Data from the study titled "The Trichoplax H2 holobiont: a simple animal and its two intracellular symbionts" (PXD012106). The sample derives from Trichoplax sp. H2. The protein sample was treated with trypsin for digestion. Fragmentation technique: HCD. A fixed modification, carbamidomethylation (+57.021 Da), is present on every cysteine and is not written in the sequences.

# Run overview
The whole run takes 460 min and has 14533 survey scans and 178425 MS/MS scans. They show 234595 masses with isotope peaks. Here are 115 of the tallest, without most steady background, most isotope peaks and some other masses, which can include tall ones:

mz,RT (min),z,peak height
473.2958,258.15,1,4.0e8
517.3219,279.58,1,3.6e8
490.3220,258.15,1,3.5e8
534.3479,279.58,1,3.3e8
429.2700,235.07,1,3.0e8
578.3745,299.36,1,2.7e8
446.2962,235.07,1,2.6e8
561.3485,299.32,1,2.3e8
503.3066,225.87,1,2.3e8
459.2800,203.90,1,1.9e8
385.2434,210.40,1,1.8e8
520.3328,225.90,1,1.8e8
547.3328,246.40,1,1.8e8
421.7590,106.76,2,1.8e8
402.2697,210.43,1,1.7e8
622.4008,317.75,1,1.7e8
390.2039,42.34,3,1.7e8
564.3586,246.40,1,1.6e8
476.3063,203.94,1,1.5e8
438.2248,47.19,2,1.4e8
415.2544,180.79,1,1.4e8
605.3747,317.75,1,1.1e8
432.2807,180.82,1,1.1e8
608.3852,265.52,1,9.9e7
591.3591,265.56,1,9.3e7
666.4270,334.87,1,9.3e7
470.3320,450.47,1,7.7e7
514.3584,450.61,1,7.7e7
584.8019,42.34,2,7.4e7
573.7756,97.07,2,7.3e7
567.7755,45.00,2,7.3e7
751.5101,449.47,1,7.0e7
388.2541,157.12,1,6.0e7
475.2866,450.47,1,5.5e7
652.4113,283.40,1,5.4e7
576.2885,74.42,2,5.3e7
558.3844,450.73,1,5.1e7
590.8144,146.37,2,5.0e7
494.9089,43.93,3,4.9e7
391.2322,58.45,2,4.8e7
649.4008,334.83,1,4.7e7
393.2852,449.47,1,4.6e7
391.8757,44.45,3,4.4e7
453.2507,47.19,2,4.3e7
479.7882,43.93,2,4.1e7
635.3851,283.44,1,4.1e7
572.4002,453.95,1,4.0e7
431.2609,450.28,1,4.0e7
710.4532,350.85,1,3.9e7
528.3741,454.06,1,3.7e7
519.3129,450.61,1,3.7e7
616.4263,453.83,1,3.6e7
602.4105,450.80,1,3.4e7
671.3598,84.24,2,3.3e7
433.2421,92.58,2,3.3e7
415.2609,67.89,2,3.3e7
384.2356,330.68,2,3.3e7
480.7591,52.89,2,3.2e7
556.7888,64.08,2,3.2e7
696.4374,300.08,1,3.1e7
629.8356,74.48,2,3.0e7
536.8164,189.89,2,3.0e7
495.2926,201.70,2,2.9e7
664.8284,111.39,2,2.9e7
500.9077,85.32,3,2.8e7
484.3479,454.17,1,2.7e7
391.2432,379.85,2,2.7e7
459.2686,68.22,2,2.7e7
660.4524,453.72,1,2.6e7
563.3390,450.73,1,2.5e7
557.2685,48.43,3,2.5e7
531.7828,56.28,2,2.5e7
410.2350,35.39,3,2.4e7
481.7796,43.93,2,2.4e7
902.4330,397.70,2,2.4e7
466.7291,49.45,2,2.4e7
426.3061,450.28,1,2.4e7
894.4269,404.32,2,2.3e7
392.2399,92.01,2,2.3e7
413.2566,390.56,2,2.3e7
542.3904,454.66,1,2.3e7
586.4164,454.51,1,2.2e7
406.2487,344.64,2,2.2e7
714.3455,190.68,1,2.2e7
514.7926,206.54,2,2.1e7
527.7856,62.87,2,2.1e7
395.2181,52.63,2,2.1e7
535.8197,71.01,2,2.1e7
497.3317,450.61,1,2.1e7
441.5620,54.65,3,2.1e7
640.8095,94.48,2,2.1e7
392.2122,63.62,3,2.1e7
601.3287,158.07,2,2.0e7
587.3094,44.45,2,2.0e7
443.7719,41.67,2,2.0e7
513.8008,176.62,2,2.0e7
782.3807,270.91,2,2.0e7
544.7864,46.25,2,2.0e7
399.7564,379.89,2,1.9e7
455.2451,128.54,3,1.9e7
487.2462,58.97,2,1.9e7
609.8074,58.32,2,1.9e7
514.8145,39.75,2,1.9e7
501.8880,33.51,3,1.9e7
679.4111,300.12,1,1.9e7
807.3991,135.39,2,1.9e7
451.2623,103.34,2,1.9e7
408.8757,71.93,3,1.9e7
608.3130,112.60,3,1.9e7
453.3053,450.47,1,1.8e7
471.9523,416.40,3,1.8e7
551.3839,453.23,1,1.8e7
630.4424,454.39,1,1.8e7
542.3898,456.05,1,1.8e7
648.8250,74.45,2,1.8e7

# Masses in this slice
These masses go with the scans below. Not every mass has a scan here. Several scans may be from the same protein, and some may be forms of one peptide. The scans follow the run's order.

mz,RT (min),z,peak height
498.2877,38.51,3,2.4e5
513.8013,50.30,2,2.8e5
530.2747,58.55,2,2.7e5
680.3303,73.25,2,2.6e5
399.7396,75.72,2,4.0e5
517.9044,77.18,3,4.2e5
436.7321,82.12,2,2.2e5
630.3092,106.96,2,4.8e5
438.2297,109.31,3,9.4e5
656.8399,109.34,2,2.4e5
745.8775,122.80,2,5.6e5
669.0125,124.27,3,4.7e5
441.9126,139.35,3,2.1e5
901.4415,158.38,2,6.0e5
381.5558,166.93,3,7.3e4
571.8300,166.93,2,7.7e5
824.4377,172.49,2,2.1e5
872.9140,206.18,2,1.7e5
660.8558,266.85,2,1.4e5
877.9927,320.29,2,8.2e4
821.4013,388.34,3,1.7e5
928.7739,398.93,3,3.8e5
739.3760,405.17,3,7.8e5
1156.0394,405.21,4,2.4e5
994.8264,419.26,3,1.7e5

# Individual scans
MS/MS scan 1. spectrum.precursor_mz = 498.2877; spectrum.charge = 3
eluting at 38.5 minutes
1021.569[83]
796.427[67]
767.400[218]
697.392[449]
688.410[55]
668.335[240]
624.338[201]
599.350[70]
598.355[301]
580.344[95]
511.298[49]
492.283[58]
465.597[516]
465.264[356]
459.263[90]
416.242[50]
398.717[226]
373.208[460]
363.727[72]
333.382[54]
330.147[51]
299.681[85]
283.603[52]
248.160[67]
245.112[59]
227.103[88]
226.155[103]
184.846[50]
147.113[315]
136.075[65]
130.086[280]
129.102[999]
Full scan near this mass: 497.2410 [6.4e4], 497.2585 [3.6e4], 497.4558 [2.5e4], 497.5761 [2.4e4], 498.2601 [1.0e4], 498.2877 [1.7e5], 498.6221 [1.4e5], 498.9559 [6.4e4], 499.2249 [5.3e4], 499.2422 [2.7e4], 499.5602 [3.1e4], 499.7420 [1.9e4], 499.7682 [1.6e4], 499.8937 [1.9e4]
Putative peptide: VPIRDADKPKPEK 90%
Source protein: Calponin-homology (CH) domain-containing protein (TRIADDRAFT_62084, B3SCS9, Trichoplax adhaerens)
Peak assignments: 147.113 y1; 373.208 y3; 598.355 y5; 299.681 y5++; 363.727 y6++; 697.392 y12++; 465.264 y12+++; 767.400 b7; 129.102 y1-H2O; 130.086 y1-NH3; 580.344 y5-H2O; 492.283 p-H2O+++; 668.335 internal PIRDAD; 465.597 y12+++ iso1

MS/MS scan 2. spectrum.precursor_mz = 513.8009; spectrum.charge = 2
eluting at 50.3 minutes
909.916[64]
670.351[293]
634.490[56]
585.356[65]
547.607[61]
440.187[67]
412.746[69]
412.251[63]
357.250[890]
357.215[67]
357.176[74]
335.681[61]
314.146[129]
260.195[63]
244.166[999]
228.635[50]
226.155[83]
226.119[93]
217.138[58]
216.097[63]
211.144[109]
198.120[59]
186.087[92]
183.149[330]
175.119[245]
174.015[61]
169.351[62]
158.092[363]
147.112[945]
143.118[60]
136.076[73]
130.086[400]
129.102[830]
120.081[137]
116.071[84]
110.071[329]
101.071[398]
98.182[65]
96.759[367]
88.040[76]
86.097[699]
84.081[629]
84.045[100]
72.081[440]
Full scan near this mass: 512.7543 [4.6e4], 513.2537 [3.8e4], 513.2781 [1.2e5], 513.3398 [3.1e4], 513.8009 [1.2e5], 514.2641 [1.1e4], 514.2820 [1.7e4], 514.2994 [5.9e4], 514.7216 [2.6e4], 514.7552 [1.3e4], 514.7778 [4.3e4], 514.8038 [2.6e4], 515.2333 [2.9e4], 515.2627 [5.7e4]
Putative peptide: NAQKIDPIK 98%
Source protein: Uncharacterized protein (TRIADDRAFT_38228, B3S7K8, Trichoplax adhaerens)
Peak assignments: 147.112 y1; 260.195 y2; 357.250 y3; 585.356 y5; 186.087 b2; 314.146 b3; 670.351 b6; 335.681 b6++; 129.102 y1-H2O; 130.086 y1-NH3; 412.251 y7-H2O++; 412.746 y7-NH3++; 158.092 a2; 183.149 internal PI-CO; 211.144 internal PI; 357.215 internal KID; 84.045 imm(Q-NH3); 84.081 imm(K-NH3); 86.097 imm(L/I); 88.040 imm(D); 101.071 imm(Q)

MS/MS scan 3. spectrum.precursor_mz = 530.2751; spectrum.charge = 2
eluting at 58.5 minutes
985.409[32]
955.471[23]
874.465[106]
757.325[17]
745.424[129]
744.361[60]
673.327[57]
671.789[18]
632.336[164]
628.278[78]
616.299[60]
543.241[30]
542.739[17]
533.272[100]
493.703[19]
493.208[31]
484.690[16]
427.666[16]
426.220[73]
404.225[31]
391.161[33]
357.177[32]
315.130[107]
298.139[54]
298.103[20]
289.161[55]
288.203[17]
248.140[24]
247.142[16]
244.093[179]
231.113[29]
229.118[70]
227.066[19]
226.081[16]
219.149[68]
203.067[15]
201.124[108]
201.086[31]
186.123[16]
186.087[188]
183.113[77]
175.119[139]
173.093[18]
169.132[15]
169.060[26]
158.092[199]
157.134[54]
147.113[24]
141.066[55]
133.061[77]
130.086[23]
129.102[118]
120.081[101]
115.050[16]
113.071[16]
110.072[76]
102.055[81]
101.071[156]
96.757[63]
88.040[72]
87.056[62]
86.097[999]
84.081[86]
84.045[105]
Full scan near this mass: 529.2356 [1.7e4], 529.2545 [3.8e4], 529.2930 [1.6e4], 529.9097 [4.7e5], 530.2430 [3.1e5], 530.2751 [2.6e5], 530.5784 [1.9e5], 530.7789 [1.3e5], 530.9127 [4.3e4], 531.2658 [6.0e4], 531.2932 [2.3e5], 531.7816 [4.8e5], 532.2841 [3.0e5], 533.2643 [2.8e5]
Putative peptide: NAELVETQR 99%
Source protein: Uncharacterized protein (TRIADDRAFT_56411, B3RY22, Trichoplax adhaerens)
Peak assignments: 175.119 y1; 404.225 y3; 533.272 y4; 632.336 y5; 745.424 y6; 874.465 y7; 186.087 b2; 315.130 b3; 169.060 b2-NH3; 298.103 b3-NH3; 87.056 a1; 158.092 a2; 173.093 internal AE-CO; 201.086 internal AE; 201.124 internal VE-CO; 229.118 internal VE; 84.045 imm(E-H2O); 86.097 imm(L/I); 101.071 imm(Q); 102.055 imm(E)

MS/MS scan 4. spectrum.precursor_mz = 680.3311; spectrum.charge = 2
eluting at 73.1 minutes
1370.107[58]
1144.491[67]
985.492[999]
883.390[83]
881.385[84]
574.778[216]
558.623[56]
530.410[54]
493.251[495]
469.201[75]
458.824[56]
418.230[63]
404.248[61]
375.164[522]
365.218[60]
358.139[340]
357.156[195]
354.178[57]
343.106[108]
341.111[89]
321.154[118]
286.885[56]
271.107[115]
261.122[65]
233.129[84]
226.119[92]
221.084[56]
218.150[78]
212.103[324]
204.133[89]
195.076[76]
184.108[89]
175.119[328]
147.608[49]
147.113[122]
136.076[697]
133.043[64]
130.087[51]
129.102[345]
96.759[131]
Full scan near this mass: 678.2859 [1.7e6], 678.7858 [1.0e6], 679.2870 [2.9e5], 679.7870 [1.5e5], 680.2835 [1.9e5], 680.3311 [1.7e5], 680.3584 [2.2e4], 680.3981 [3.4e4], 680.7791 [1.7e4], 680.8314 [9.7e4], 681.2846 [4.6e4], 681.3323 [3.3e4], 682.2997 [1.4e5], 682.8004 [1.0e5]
Putative peptide: NPYPQQDVEAAK 90%
Source protein: Uncharacterized protein (TRIADDRAFT_56411, B3RY22, Trichoplax adhaerens)
Peak assignments: 147.113 y1; 218.150 y2; 418.230 y4; 985.492 y9; 493.251 y9++; 574.778 y10++; 212.103 b2; 375.164 b3; 129.102 y1-H2O; 130.087 y1-NH3; 195.076 b2-NH3; 357.156 b3-H2O; 358.139 b3-NH3; 184.108 a2; 226.119 internal PQ; 233.129 internal PY-CO; 261.122 internal PY; 354.178 internal PQQ; 469.201 internal PQQD; 136.076 imm(Y)

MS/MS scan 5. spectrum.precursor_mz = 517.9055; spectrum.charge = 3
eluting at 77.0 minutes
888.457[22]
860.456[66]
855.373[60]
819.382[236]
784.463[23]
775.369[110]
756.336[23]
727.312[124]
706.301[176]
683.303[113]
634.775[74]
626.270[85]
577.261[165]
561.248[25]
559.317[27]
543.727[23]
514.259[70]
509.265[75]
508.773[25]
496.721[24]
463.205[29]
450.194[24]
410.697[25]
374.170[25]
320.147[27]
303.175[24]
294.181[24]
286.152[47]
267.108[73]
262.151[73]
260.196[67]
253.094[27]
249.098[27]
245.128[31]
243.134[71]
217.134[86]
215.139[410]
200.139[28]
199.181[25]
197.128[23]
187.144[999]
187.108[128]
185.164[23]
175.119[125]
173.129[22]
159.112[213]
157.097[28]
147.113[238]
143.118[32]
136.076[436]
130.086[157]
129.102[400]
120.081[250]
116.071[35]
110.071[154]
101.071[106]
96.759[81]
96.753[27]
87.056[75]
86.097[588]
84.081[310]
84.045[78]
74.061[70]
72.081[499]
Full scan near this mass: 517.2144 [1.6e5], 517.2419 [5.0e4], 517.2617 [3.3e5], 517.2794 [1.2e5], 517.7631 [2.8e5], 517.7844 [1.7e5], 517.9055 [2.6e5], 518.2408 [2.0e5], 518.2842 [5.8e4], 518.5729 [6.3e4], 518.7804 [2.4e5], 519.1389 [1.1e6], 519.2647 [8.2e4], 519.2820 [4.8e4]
Putative peptide: VSPFEHQTYCQR 99%
Source protein: Mitogen-activated protein kinase (TRIADDRAFT_50661, B3S523, Trichoplax adhaerens)
Peak assignments: 175.119 y1; 303.175 y2; 463.205 y3; 626.270 y4; 727.312 y5; 855.373 y6; 496.721 y7++; 561.248 y8++; 634.775 y9++; 683.303 y10++; 187.108 b2; 286.152 y2-NH3; 159.112 a2; 374.170 internal PFE; 72.081 imm(V); 74.061 imm(T); 84.045 imm(E-H2O); 101.071 imm(Q); 110.071 imm(H); 120.081 imm(F); 136.076 imm(Y)

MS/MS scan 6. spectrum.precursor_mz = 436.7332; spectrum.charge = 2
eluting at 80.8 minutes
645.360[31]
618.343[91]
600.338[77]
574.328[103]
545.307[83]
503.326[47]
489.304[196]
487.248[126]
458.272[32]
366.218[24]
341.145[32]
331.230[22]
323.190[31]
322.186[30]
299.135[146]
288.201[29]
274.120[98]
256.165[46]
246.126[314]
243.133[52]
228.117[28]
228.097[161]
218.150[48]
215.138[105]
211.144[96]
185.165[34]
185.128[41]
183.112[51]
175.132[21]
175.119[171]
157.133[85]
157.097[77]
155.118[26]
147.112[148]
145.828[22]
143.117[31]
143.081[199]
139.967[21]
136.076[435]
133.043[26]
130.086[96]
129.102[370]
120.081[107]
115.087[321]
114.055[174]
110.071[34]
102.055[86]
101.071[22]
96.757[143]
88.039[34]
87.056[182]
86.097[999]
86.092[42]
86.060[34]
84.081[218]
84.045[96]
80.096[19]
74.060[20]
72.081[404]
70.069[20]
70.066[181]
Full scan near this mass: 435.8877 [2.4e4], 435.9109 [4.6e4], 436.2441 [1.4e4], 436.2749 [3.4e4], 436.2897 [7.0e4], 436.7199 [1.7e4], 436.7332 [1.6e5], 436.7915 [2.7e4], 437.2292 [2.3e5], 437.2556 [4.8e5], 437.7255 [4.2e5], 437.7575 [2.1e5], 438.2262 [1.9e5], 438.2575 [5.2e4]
Putative peptide: (+42.01)-ANASQAIR 98%
Source protein: Mitogen-activated protein kinase (TRIADDRAFT_50661, B3S523, Trichoplax adhaerens)
Peak assignments: 175.119 y1; 288.201 y2; 574.328 y5; 645.360 y6; 323.190 y6++; 114.055 b1; 228.097 b2; 299.135 b3; 86.060 a1; 84.045 imm(Q-NH3); 86.097 imm(L/I); 87.056 imm(N); 101.071 imm(Q)

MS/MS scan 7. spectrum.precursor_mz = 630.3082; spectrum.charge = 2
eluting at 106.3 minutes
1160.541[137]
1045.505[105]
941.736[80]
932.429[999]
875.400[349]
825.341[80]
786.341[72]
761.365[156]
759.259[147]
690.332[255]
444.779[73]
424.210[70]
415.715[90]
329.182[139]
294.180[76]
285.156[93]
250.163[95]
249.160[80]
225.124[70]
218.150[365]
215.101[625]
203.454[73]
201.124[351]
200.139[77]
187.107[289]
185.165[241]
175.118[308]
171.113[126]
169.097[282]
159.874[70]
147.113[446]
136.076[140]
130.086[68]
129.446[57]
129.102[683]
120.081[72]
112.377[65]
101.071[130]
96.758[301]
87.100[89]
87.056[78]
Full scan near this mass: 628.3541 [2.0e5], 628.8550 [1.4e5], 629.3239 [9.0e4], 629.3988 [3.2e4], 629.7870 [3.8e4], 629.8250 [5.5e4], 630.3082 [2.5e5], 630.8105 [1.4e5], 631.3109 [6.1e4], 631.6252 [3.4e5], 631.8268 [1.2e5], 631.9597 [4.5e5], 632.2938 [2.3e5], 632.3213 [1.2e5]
Putative peptide: VDIGNADEVEAK 99%
Source protein: Calponin-homology (CH) domain-containing protein (TRIADDRAFT_62084, B3SCS9, Trichoplax adhaerens)
Peak assignments: 147.113 y1; 218.150 y2; 690.332 y6; 761.365 y7; 875.400 y8; 932.429 y9; 1045.505 y10; 1160.541 y11; 215.101 b2; 129.102 y1-H2O; 130.086 y1-NH3; 200.139 y2-H2O; 201.124 y2-NH3; 329.182 y3-H2O; 187.107 a2; 171.113 internal IG; 285.156 internal IGN; 87.056 imm(N)

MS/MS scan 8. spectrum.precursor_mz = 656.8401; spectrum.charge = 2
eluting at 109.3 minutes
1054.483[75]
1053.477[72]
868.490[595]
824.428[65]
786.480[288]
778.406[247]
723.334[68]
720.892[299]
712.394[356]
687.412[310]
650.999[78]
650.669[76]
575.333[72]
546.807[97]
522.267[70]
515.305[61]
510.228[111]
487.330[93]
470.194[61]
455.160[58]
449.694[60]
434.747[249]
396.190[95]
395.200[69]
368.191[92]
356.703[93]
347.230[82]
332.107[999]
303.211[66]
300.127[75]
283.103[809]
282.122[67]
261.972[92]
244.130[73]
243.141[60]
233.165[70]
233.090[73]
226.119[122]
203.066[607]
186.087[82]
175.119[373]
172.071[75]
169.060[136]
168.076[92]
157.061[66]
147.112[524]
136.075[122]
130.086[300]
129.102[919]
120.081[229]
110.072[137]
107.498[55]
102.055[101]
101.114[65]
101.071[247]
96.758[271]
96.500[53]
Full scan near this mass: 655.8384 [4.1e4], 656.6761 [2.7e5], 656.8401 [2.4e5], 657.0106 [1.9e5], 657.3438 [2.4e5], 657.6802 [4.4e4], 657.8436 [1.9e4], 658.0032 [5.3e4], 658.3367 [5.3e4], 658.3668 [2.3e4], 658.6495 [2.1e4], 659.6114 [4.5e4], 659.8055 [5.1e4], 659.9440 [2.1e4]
Putative peptide: SDEIGVHEVSIK 99%
Source protein: Calponin-homology (CH) domain-containing protein (TRIADDRAFT_62084, B3SCS9, Trichoplax adhaerens)
Peak assignments: 147.112 y1; 347.230 y3; 575.333 y5; 712.394 y6; 356.703 y6++; 868.490 y8; 434.747 y8++; 203.066 b2; 332.107 b3; 1053.477 b10; 129.102 y1-H2O; 130.086 y1-NH3; 546.807 y10-H2O++; 102.055 imm(E); 110.072 imm(H); 1054.483 b10 iso1

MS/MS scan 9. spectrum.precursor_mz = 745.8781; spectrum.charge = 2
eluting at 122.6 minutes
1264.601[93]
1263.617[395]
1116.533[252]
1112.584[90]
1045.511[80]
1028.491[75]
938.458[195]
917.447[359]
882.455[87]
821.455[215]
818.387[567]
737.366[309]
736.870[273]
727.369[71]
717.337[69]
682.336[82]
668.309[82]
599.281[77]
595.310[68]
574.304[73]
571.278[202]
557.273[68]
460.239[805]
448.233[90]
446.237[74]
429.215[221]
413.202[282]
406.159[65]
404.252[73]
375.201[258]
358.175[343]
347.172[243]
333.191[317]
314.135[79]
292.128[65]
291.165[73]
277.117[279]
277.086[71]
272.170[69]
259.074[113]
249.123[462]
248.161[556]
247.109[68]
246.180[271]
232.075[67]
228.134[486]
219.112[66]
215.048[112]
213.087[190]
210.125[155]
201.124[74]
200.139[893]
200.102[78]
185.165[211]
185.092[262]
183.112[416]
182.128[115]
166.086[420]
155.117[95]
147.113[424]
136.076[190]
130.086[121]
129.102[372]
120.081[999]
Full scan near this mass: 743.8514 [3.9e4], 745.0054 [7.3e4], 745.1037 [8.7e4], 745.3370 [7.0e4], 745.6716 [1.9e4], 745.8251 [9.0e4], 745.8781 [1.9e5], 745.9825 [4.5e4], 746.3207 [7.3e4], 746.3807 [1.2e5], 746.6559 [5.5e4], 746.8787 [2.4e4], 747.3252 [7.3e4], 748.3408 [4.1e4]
Putative peptide: QVFAQVTEQPDTK 99%
Source protein: Calponin-homology (CH) domain-containing protein (TRIADDRAFT_62084, B3SCS9, Trichoplax adhaerens)
Peak assignments: 147.113 y1; 248.161 y2; 460.239 y4; 717.337 y6; 818.387 y7; 917.447 y8; 1045.511 y9; 1116.533 y10; 1263.617 y11; 228.134 b2; 375.201 b3; 446.237 b4; 574.304 b5; 129.102 y1-H2O; 130.086 y1-NH3; 571.278 y5-NH3; 1028.491 y9-NH3; 210.125 b2-H2O; 358.175 b3-NH3; 429.215 b4-NH3; 557.273 b5-NH3; 200.139 a2; 736.870 p-H2O++; 737.366 p-NH3++; 183.112 internal VT-H2O; 185.092 internal PD-CO; 200.102 internal AQ; 201.124 internal VT; 213.087 internal PD; 219.112 internal FA; 314.135 internal PDT; 347.172 internal FAQ; 120.081 imm(F)

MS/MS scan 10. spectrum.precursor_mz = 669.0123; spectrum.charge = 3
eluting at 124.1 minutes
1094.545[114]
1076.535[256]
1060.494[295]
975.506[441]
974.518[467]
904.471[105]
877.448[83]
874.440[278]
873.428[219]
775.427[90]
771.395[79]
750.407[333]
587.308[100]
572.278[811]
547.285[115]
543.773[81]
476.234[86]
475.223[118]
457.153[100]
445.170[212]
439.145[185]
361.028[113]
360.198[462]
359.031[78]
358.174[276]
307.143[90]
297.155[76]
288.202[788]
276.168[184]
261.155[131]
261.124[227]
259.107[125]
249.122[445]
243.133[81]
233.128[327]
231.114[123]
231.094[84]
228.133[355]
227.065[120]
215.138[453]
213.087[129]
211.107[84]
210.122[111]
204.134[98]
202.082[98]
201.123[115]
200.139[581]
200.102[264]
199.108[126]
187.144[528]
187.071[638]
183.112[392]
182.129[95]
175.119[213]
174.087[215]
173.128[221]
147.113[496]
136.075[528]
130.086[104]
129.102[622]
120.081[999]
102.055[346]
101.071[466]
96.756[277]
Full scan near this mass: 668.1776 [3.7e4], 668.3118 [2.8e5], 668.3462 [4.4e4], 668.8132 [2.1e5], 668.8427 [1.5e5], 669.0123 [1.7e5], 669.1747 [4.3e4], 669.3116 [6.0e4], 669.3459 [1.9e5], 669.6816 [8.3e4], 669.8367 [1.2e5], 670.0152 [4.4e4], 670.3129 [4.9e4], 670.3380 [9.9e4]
Compared with scan 9, this peptide measures about 514.27 Da heavier. Recurring here: scan 9's b2 and y1. Shifted by that mass: scan 9's y4 to 974.518 (y9 here).
Putative peptide: QVFAQVTEQPDTKTEVGK 90%
Source protein: Calponin-homology (CH) domain-containing protein (TRIADDRAFT_62084, B3SCS9, Trichoplax adhaerens)
Peak assignments: 147.113 y1; 204.134 y2; 877.448 y8; 974.518 y9; 228.133 b2; 129.102 y1-H2O; 130.086 y1-NH3; 771.395 y14-H2O++; 210.122 b2-H2O; 211.107 b2-NH3; 358.174 b3-NH3; 101.071 a1; 200.139 a2; 102.055 imm(E); 120.081 imm(F)

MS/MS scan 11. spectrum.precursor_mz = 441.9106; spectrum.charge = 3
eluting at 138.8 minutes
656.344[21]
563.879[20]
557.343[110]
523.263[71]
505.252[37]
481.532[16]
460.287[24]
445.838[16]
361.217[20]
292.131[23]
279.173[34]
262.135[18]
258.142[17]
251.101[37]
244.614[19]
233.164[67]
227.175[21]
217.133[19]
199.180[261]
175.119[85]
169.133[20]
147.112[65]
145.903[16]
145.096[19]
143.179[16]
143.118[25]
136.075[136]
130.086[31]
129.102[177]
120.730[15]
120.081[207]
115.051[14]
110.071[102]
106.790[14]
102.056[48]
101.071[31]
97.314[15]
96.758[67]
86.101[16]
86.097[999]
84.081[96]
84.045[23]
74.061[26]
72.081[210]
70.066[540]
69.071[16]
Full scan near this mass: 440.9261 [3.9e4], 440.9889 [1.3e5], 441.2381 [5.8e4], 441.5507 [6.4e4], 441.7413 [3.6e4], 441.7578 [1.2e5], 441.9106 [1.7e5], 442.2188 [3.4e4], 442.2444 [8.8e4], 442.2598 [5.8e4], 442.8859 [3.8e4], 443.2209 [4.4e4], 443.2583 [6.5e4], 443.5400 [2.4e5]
Putative peptide: HIQGSPFPVSVR 90%
Source protein: Calponin-homology (CH) domain-containing protein (TRIADDRAFT_62084, B3SCS9, Trichoplax adhaerens)
Peak assignments: 175.119 y1; 361.217 y3; 460.287 y4; 557.343 y5; 279.173 y5++; 523.263 b5; 262.135 b5++; 505.252 b5-H2O; 70.066 imm(P); 72.081 imm(V); 84.045 imm(Q-NH3); 86.097 imm(L/I); 101.071 imm(Q); 110.071 imm(H); 120.081 imm(F)

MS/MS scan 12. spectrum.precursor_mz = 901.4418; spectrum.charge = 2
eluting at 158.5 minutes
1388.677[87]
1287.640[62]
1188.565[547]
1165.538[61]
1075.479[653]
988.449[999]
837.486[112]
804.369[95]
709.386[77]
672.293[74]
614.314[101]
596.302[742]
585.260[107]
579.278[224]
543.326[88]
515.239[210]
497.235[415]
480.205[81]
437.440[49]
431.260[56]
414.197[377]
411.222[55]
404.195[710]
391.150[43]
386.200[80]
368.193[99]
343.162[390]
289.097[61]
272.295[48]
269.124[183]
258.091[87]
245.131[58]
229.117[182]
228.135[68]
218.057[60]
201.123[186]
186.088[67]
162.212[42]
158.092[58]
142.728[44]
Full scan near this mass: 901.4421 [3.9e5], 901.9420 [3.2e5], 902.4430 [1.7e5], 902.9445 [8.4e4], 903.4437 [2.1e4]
Putative peptide: DLNATVISPSGNTQPCK 99%
Source protein: Calponin-homology (CH) domain-containing protein (TRIADDRAFT_62084, B3SCS9, Trichoplax adhaerens)
Peak assignments: 404.195 y3; 804.369 y7; 988.449 y9; 1075.479 y10; 1188.565 y11; 1287.640 y12; 1388.677 y13; 229.117 b2; 343.162 b3; 414.197 b4; 515.239 b5; 614.314 b6; 497.235 b5-H2O; 596.302 b6-H2O; 709.386 b7-H2O; 201.123 a2; 386.200 a4; 158.092 internal NA-CO; 186.088 internal NA; 228.135 internal LN; 258.091 internal PC; 585.260 internal PSGNTQ

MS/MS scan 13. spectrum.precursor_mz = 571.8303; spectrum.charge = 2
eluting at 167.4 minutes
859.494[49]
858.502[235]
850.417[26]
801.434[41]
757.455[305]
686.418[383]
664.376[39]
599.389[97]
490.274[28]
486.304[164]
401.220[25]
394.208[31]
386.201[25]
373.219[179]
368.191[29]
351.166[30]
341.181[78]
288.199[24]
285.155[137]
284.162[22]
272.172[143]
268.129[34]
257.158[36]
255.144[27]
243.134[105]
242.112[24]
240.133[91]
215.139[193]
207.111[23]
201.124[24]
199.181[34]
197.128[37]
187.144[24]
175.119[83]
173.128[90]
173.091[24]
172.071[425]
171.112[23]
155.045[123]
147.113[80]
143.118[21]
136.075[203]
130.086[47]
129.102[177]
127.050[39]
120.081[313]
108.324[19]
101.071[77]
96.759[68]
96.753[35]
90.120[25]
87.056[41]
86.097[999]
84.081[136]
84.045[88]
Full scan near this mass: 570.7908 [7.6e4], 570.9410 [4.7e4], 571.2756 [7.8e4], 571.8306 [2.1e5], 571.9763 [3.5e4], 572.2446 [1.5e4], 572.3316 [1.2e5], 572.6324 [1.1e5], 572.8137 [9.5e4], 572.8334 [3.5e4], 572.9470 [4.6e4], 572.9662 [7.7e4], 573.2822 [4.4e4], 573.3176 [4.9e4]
Putative peptide: GNLTASLITPR 99%
Source protein: Calponin-homology (CH) domain-containing protein (TRIADDRAFT_62084, B3SCS9, Trichoplax adhaerens)
Peak assignments: 175.119 y1; 272.172 y2; 373.219 y3; 486.304 y4; 599.389 y5; 686.418 y6; 757.455 y7; 858.502 y8; 172.071 b2; 285.155 b3; 386.201 b4; 255.144 y2-NH3; 155.045 b2-NH3; 268.129 b3-NH3; 368.191 b4-H2O; 257.158 a3; 173.091 internal TA; 173.128 internal SL-CO; 187.144 internal LT-CO; 197.128 internal LT-H2O; 201.124 internal SL; 215.139 internal LT; 86.097 imm(L/I); 87.056 imm(N)

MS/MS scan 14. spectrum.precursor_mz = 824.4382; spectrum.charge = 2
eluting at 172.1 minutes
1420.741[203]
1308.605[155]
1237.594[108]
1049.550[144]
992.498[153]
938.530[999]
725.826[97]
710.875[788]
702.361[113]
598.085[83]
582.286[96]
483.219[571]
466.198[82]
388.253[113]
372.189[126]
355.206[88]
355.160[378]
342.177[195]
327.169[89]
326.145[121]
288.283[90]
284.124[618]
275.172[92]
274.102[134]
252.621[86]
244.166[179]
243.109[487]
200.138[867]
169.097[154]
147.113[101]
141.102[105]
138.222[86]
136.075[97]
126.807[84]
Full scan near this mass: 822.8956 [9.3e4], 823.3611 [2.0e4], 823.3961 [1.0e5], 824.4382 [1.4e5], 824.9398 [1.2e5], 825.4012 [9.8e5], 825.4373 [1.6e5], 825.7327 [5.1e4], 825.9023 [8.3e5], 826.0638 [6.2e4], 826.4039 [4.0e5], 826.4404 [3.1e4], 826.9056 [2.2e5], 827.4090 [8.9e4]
Putative peptide: NLPADAQPNPIEIQK 90%
Source protein: Uncharacterized protein (TRIADDRAFT_56411, B3RY22, Trichoplax adhaerens)
Peak assignments: 147.113 y1; 275.172 y2; 388.253 y3; 938.530 y8; 1420.741 y13; 710.875 y13++; 582.286 b6; 702.361 y13-NH3++; 200.138 a2; 141.102 internal PA-CO; 169.097 internal PA; 284.124 internal PAD; 355.160 internal PADA; 483.219 internal PADAQ

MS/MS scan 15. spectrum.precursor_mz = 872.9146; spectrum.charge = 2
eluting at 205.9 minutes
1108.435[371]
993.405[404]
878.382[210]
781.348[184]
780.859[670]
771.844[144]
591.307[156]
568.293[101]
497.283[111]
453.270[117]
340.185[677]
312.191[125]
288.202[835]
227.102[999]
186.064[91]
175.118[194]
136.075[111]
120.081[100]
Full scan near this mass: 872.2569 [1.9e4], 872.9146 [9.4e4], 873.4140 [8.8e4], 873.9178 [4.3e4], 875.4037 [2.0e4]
Putative peptide: LAPEILDN(+0.98)GDDTSDIR 90%
Source protein: Calponin-homology (CH) domain-containing protein (TRIADDRAFT_62084, B3SCS9, Trichoplax adhaerens)
Peak assignments: 175.118 y1; 288.202 y2; 591.307 y5; 878.382 y8; 993.405 y9; 1108.435 y10; 780.859 y14++; 771.844 y14-H2O++; 227.102 internal PE; 340.185 internal PEI; 453.270 internal PEIL; 568.293 internal PEILD

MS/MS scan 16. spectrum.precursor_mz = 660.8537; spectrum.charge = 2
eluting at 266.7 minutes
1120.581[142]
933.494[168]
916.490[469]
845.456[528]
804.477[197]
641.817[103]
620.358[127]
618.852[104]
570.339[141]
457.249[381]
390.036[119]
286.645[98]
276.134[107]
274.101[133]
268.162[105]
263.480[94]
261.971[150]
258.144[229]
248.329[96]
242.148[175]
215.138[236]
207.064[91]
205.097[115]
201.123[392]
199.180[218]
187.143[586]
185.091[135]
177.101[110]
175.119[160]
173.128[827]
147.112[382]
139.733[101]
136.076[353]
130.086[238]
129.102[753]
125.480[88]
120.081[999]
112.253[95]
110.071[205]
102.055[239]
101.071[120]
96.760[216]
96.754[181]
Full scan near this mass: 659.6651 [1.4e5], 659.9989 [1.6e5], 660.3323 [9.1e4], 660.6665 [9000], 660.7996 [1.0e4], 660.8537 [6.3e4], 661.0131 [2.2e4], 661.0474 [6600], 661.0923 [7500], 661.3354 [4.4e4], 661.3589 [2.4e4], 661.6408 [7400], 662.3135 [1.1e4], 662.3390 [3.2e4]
Putative peptide: SLGFAFQLPNAR 99%
Source protein: Calponin-homology (CH) domain-containing protein (TRIADDRAFT_62084, B3SCS9, Trichoplax adhaerens)
Peak assignments: 175.119 y1; 457.249 y4; 570.339 y5; 845.456 y7; 916.490 y8; 1120.581 y10; 201.123 b2; 258.144 b3; 173.128 a2; 177.101 internal GF-CO; 205.097 internal GF; 242.148 internal QL; 276.134 internal FQ; 101.071 imm(Q); 120.081 imm(F)

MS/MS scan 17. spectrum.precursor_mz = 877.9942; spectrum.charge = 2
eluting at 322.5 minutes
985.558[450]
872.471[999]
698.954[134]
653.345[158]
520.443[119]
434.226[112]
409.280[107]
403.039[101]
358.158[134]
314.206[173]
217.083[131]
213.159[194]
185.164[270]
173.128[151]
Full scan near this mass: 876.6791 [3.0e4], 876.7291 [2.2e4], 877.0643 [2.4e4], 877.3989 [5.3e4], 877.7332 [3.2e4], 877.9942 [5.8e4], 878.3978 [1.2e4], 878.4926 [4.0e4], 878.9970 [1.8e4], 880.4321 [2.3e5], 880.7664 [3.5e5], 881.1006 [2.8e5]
Putative peptide: LVTVDEIIPIEVDATK 90%
Source protein: Calponin-homology (CH) domain-containing protein (TRIADDRAFT_62084, B3SCS9, Trichoplax adhaerens)
Peak assignments: 434.226 y4; 872.471 y8; 985.558 y9; 213.159 b2; 314.206 b3; 185.164 a2; 358.158 internal DEI

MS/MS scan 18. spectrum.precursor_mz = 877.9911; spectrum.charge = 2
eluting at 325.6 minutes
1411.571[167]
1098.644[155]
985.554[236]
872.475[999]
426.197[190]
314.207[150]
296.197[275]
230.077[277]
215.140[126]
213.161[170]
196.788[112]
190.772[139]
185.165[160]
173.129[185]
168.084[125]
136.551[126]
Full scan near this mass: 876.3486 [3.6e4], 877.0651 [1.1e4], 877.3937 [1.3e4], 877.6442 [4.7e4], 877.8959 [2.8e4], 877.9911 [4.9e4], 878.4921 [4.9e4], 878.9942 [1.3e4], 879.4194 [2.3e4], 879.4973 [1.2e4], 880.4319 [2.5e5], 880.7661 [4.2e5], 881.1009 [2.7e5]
The same precursor as scan 17, but 3 min later. The peaks in common include scan 17's b2, b3, y8 and y9.
Putative peptide: LVTVDEIIPIEVDATK 90%
Source protein: Calponin-homology (CH) domain-containing protein (TRIADDRAFT_62084, B3SCS9, Trichoplax adhaerens)
Peak assignments: 872.475 y8; 985.554 y9; 1098.644 y10; 213.161 b2; 314.207 b3; 296.197 b3-H2O; 185.165 a2

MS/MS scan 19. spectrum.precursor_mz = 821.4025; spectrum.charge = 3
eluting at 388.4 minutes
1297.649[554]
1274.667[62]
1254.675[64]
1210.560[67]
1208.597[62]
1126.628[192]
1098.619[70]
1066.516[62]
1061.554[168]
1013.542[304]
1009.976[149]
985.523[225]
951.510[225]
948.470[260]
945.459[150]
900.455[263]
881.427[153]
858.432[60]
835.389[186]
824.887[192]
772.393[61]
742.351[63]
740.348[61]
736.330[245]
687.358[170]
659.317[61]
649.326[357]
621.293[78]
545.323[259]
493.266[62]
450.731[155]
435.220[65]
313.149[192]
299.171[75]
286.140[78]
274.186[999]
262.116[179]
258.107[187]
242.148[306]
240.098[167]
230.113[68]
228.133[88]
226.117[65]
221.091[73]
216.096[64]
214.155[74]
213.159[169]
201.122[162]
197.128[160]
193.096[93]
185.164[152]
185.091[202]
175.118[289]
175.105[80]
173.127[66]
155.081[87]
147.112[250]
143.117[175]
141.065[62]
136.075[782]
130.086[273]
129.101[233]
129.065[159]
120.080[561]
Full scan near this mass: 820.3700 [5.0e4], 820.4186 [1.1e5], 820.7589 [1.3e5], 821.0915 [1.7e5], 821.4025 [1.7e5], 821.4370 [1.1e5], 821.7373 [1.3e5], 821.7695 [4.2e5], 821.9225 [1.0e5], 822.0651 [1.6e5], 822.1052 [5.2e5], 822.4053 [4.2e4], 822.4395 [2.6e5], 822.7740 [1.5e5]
Putative peptide: TTQLEQLCDFLLENPDRDVR 90%
Source protein: Calponin-homology (CH) domain-containing protein (TRIADDRAFT_62084, B3SCS9, Trichoplax adhaerens)
Peak assignments: 175.118 y1; 274.186 y2; 687.358 y11++; 824.887 y13++; 881.427 y14++; 945.459 y15++; 1009.976 y16++; 1066.516 y17++; 185.091 b2-H2O; 313.149 b3-H2O; 175.105 a2; 120.080 imm(F)

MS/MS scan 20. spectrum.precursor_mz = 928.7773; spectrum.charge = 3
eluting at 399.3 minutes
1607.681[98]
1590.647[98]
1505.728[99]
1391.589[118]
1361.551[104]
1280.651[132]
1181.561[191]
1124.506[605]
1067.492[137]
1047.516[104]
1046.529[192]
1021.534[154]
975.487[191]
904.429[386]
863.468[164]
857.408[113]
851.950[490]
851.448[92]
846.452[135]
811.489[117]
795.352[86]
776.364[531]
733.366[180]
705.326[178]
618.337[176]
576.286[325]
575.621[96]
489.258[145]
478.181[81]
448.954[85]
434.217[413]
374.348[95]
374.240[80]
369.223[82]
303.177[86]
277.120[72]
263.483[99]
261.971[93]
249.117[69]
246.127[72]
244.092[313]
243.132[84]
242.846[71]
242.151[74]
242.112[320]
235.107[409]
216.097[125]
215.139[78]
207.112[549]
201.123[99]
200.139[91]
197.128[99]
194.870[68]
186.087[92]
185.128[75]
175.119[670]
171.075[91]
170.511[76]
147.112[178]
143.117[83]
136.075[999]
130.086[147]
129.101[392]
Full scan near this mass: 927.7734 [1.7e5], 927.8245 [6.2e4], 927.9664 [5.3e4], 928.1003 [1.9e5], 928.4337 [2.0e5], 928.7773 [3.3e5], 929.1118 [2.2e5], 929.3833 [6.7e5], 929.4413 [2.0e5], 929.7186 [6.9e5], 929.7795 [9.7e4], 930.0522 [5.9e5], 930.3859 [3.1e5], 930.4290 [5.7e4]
Putative peptide: YKDSSYIGEGAYGIVCSAFDNLAGVK 90%
Source protein: Mitogen-activated protein kinase (TRIADDRAFT_50661, B3S523, Trichoplax adhaerens)
Peak assignments: 147.112 y1; 374.240 y4; 863.468 y8; 1021.534 y10; 1181.561 y11; 1280.651 y12; 857.408 b7; 1391.589 b13; 129.101 y1-H2O; 130.086 y1-NH3; 846.452 y8-NH3; 242.151 internal LAG; 244.092 internal GEG; 136.075 imm(Y)

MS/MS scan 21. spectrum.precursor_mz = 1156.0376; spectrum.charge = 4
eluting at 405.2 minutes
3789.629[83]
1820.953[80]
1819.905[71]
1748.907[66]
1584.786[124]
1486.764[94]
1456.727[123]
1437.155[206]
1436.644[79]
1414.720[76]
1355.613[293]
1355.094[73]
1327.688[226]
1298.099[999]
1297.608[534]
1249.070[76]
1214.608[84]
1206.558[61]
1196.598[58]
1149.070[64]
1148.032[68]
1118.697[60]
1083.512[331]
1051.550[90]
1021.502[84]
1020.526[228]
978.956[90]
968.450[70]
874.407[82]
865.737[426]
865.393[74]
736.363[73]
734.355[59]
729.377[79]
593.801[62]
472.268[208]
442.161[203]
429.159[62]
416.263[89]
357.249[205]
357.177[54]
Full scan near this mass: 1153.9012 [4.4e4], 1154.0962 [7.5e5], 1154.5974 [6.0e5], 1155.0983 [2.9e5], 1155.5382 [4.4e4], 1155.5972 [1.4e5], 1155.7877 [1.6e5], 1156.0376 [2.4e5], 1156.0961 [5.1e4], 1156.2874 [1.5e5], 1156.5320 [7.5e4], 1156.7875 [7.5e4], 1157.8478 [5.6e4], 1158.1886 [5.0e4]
Putative peptide: ITVEEALAHSYLEQYYDPSDEPIAEEPFRFDTEFDDLPK with an M+2 precursor 90%
Source protein: Mitogen-activated protein kinase (TRIADDRAFT_50661, B3S523, Trichoplax adhaerens)
Peak assignments: 357.249 y3; 472.268 y4; 1083.512 y18++; 1148.032 y19++; 1249.070 y21++; 1297.608 y22++; 865.393 y22+++; 1355.094 y23++; 1436.644 y24++; 1051.550 b10; 1214.608 b11; 1327.688 b12; 1456.727 b13; 1584.786 b14; 1196.598 b11-H2O; 429.159 internal PSDE; 442.161 internal YYD; 1298.099 y22++ iso1; 1437.155 y24++ iso1

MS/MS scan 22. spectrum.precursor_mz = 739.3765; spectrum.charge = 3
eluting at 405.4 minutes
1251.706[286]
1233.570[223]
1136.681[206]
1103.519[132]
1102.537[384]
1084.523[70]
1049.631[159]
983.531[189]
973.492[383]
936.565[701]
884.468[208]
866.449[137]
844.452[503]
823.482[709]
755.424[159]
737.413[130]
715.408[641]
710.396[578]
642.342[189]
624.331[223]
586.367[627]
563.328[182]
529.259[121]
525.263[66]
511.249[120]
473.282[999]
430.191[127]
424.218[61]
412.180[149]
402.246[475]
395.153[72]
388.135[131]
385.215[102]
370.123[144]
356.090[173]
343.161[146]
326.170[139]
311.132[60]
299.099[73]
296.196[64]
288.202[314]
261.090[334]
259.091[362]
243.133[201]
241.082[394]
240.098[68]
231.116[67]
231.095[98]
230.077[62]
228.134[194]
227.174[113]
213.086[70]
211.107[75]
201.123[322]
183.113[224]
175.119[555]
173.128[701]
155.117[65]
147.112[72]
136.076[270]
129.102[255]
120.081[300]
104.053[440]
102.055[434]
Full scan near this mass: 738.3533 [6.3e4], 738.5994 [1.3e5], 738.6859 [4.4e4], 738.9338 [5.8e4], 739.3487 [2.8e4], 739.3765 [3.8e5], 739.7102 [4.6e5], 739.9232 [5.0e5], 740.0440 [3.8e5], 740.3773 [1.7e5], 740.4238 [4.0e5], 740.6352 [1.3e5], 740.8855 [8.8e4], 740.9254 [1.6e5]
Putative peptide: TVEQALLEVMEEEELANLR 99%
Source protein: Uncharacterized protein (TRIADDRAFT_56411, B3RY22, Trichoplax adhaerens)
Peak assignments: 175.119 y1; 288.202 y2; 402.246 y3; 473.282 y4; 586.367 y5; 715.408 y6; 844.452 y7; 973.492 y8; 1102.537 y9; 1233.570 y10; 201.123 b2; 529.259 b5; 642.342 b6; 755.424 b7; 884.468 b8; 983.531 b9; 385.215 y3-NH3; 1084.523 y9-H2O; 183.113 b2-H2O; 511.249 b5-H2O; 624.331 b6-H2O; 737.413 b7-H2O; 866.449 b8-H2O; 173.128 a2; 227.174 internal LL; 231.095 internal EE-CO; 231.116 internal VM; 241.082 internal EE-H2O; 243.133 internal LE; 259.091 internal EE; 261.090 internal ME; 370.123 internal EEE-H2O; 388.135 internal EEE; 102.055 imm(E); 104.053 imm(M)
Looks chimeric with: LNDSLLLFQFLR, 2+, precursor 739.92. Ions: 228.134 b2; 343.161 b3; 430.191 b4; 563.328 y4; 710.396 y5; 823.482 y6; 936.565 y7; 1136.681 y9; 1251.706 y10

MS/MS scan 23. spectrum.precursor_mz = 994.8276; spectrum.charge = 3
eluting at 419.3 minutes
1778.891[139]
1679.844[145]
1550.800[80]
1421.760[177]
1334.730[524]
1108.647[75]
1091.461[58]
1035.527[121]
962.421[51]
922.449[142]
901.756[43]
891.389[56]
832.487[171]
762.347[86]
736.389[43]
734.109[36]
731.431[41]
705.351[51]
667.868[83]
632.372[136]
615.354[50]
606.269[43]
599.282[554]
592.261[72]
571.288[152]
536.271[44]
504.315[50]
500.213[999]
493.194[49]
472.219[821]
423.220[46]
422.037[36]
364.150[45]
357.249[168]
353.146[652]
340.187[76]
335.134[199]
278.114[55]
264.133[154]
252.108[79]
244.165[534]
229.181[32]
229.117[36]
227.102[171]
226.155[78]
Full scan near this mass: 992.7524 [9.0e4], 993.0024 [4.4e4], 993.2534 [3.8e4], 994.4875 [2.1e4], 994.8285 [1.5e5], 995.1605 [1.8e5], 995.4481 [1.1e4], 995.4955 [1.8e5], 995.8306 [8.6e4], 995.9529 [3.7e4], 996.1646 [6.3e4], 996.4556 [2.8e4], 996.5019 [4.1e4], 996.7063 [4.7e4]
Putative peptide: (-17.03)-QPSGFVYEAEIVEESPELYTVQFLPK 99%
Source protein: Calponin-homology (CH) domain-containing protein (TRIADDRAFT_62084, B3SCS9, Trichoplax adhaerens)
Peak assignments: 244.165 y2; 357.249 y3; 504.315 y4; 632.372 y5; 731.431 y6; 832.487 y7; 1108.647 y9; 1334.730 y11; 667.868 y11++; 1421.760 y12; 1550.800 y13; 1679.844 y14; 1778.891 y15; 353.146 b4; 500.213 b5; 599.282 b6; 762.347 b7; 891.389 b8; 962.421 b9; 1091.461 b10; 226.155 y2-H2O; 615.354 y5-NH3; 278.114 b3-H2O; 335.134 b4-H2O; 472.219 a5; 571.288 a6; 227.102 internal PE; 229.117 internal VE; 340.187 internal PEL; 364.150 internal YEA

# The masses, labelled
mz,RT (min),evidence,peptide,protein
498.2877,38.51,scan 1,VPIRDADKPKPEK,Calponin-homology (CH) domain-containing protein (B3SCS9)
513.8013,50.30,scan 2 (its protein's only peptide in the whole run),NAQKIDPIK,Uncharacterized protein (B3S7K8) (rests on one peptide)
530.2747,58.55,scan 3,NAELVETQR,Uncharacterized protein (B3RY22)
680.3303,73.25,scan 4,NPYPQQDVEAAK,Uncharacterized protein (B3RY22)
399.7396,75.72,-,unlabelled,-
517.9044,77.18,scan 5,VSPFEHQTYCQR,Mitogen-activated protein kinase (B3S523)
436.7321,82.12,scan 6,(+42.01)-ANASQAIR,Mitogen-activated protein kinase (B3S523)
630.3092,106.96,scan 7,VDIGNADEVEAK,Calponin-homology (CH) domain-containing protein (B3SCS9)
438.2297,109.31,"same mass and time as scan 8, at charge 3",SDEIGVHEVSIK,Calponin-homology (CH) domain-containing protein (B3SCS9)
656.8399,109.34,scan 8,SDEIGVHEVSIK,Calponin-homology (CH) domain-containing protein (B3SCS9)
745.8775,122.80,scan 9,QVFAQVTEQPDTK,Calponin-homology (CH) domain-containing protein (B3SCS9)
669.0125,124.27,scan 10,QVFAQVTEQPDTKTEVGK,Calponin-homology (CH) domain-containing protein (B3SCS9)
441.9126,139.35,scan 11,HIQGSPFPVSVR,Calponin-homology (CH) domain-containing protein (B3SCS9)
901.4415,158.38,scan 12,DLNATVISPSGNTQPCK,Calponin-homology (CH) domain-containing protein (B3SCS9)
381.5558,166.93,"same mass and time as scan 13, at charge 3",GNLTASLITPR,Calponin-homology (CH) domain-containing protein (B3SCS9)
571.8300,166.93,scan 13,GNLTASLITPR,Calponin-homology (CH) domain-containing protein (B3SCS9)
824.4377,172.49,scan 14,NLPADAQPNPIEIQK,Uncharacterized protein (B3RY22)
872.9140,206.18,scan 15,LAPEILDN(+0.98)GDDTSDIR,Calponin-homology (CH) domain-containing protein (B3SCS9)
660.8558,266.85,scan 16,SLGFAFQLPNAR,Calponin-homology (CH) domain-containing protein (B3SCS9)
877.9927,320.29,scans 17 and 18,LVTVDEIIPIEVDATK,Calponin-homology (CH) domain-containing protein (B3SCS9)
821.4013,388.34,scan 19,TTQLEQLCDFLLENPDRDVR,Calponin-homology (CH) domain-containing protein (B3SCS9)
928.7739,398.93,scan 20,YKDSSYIGEGAYGIVCSAFDNLAGVK,Mitogen-activated protein kinase (B3S523)
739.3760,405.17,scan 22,TVEQALLEVMEEEELANLR,Uncharacterized protein (B3RY22)
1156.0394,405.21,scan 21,ITVEEALAHSYLEQYYDPSDEPIAEEPFRFDTEFDDLPK with an M+2 precursor,Mitogen-activated protein kinase (B3S523)
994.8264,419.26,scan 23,(-17.03)-QPSGFVYEAEIVEESPELYTVQFLPK,Calponin-homology (CH) domain-containing protein (B3SCS9)

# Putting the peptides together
- Scans 1, 7, 8, 9, 10, 11, 12, 13, 15, 16, 17, 18, 19 and 23: 13 peptides of Calponin-homology (CH) domain-containing protein (TRIADDRAFT_62084, B3SCS9, Trichoplax adhaerens). These scans cover residues 2790-2805, 2873-2883, 2944-2971, 3007-3018, 3181-3217, 3365-3394, 3404-3429, 3444-3455 and 3735-3747 of its 3834 residues.
- Scans 3, 4, 14 and 22: 4 peptides of Uncharacterized protein (TRIADDRAFT_56411, B3RY22, Trichoplax adhaerens). These scans cover residues 32-43, 63-77, 181-199 and 210-218 of its 415 residues.
- Scans 5, 6, 20 and 21: 4 peptides of Mitogen-activated protein kinase (TRIADDRAFT_50661, B3S523, Trichoplax adhaerens). These scans cover residues 2-9, 26-51, 57-68 and 303-341 of its 365 residues.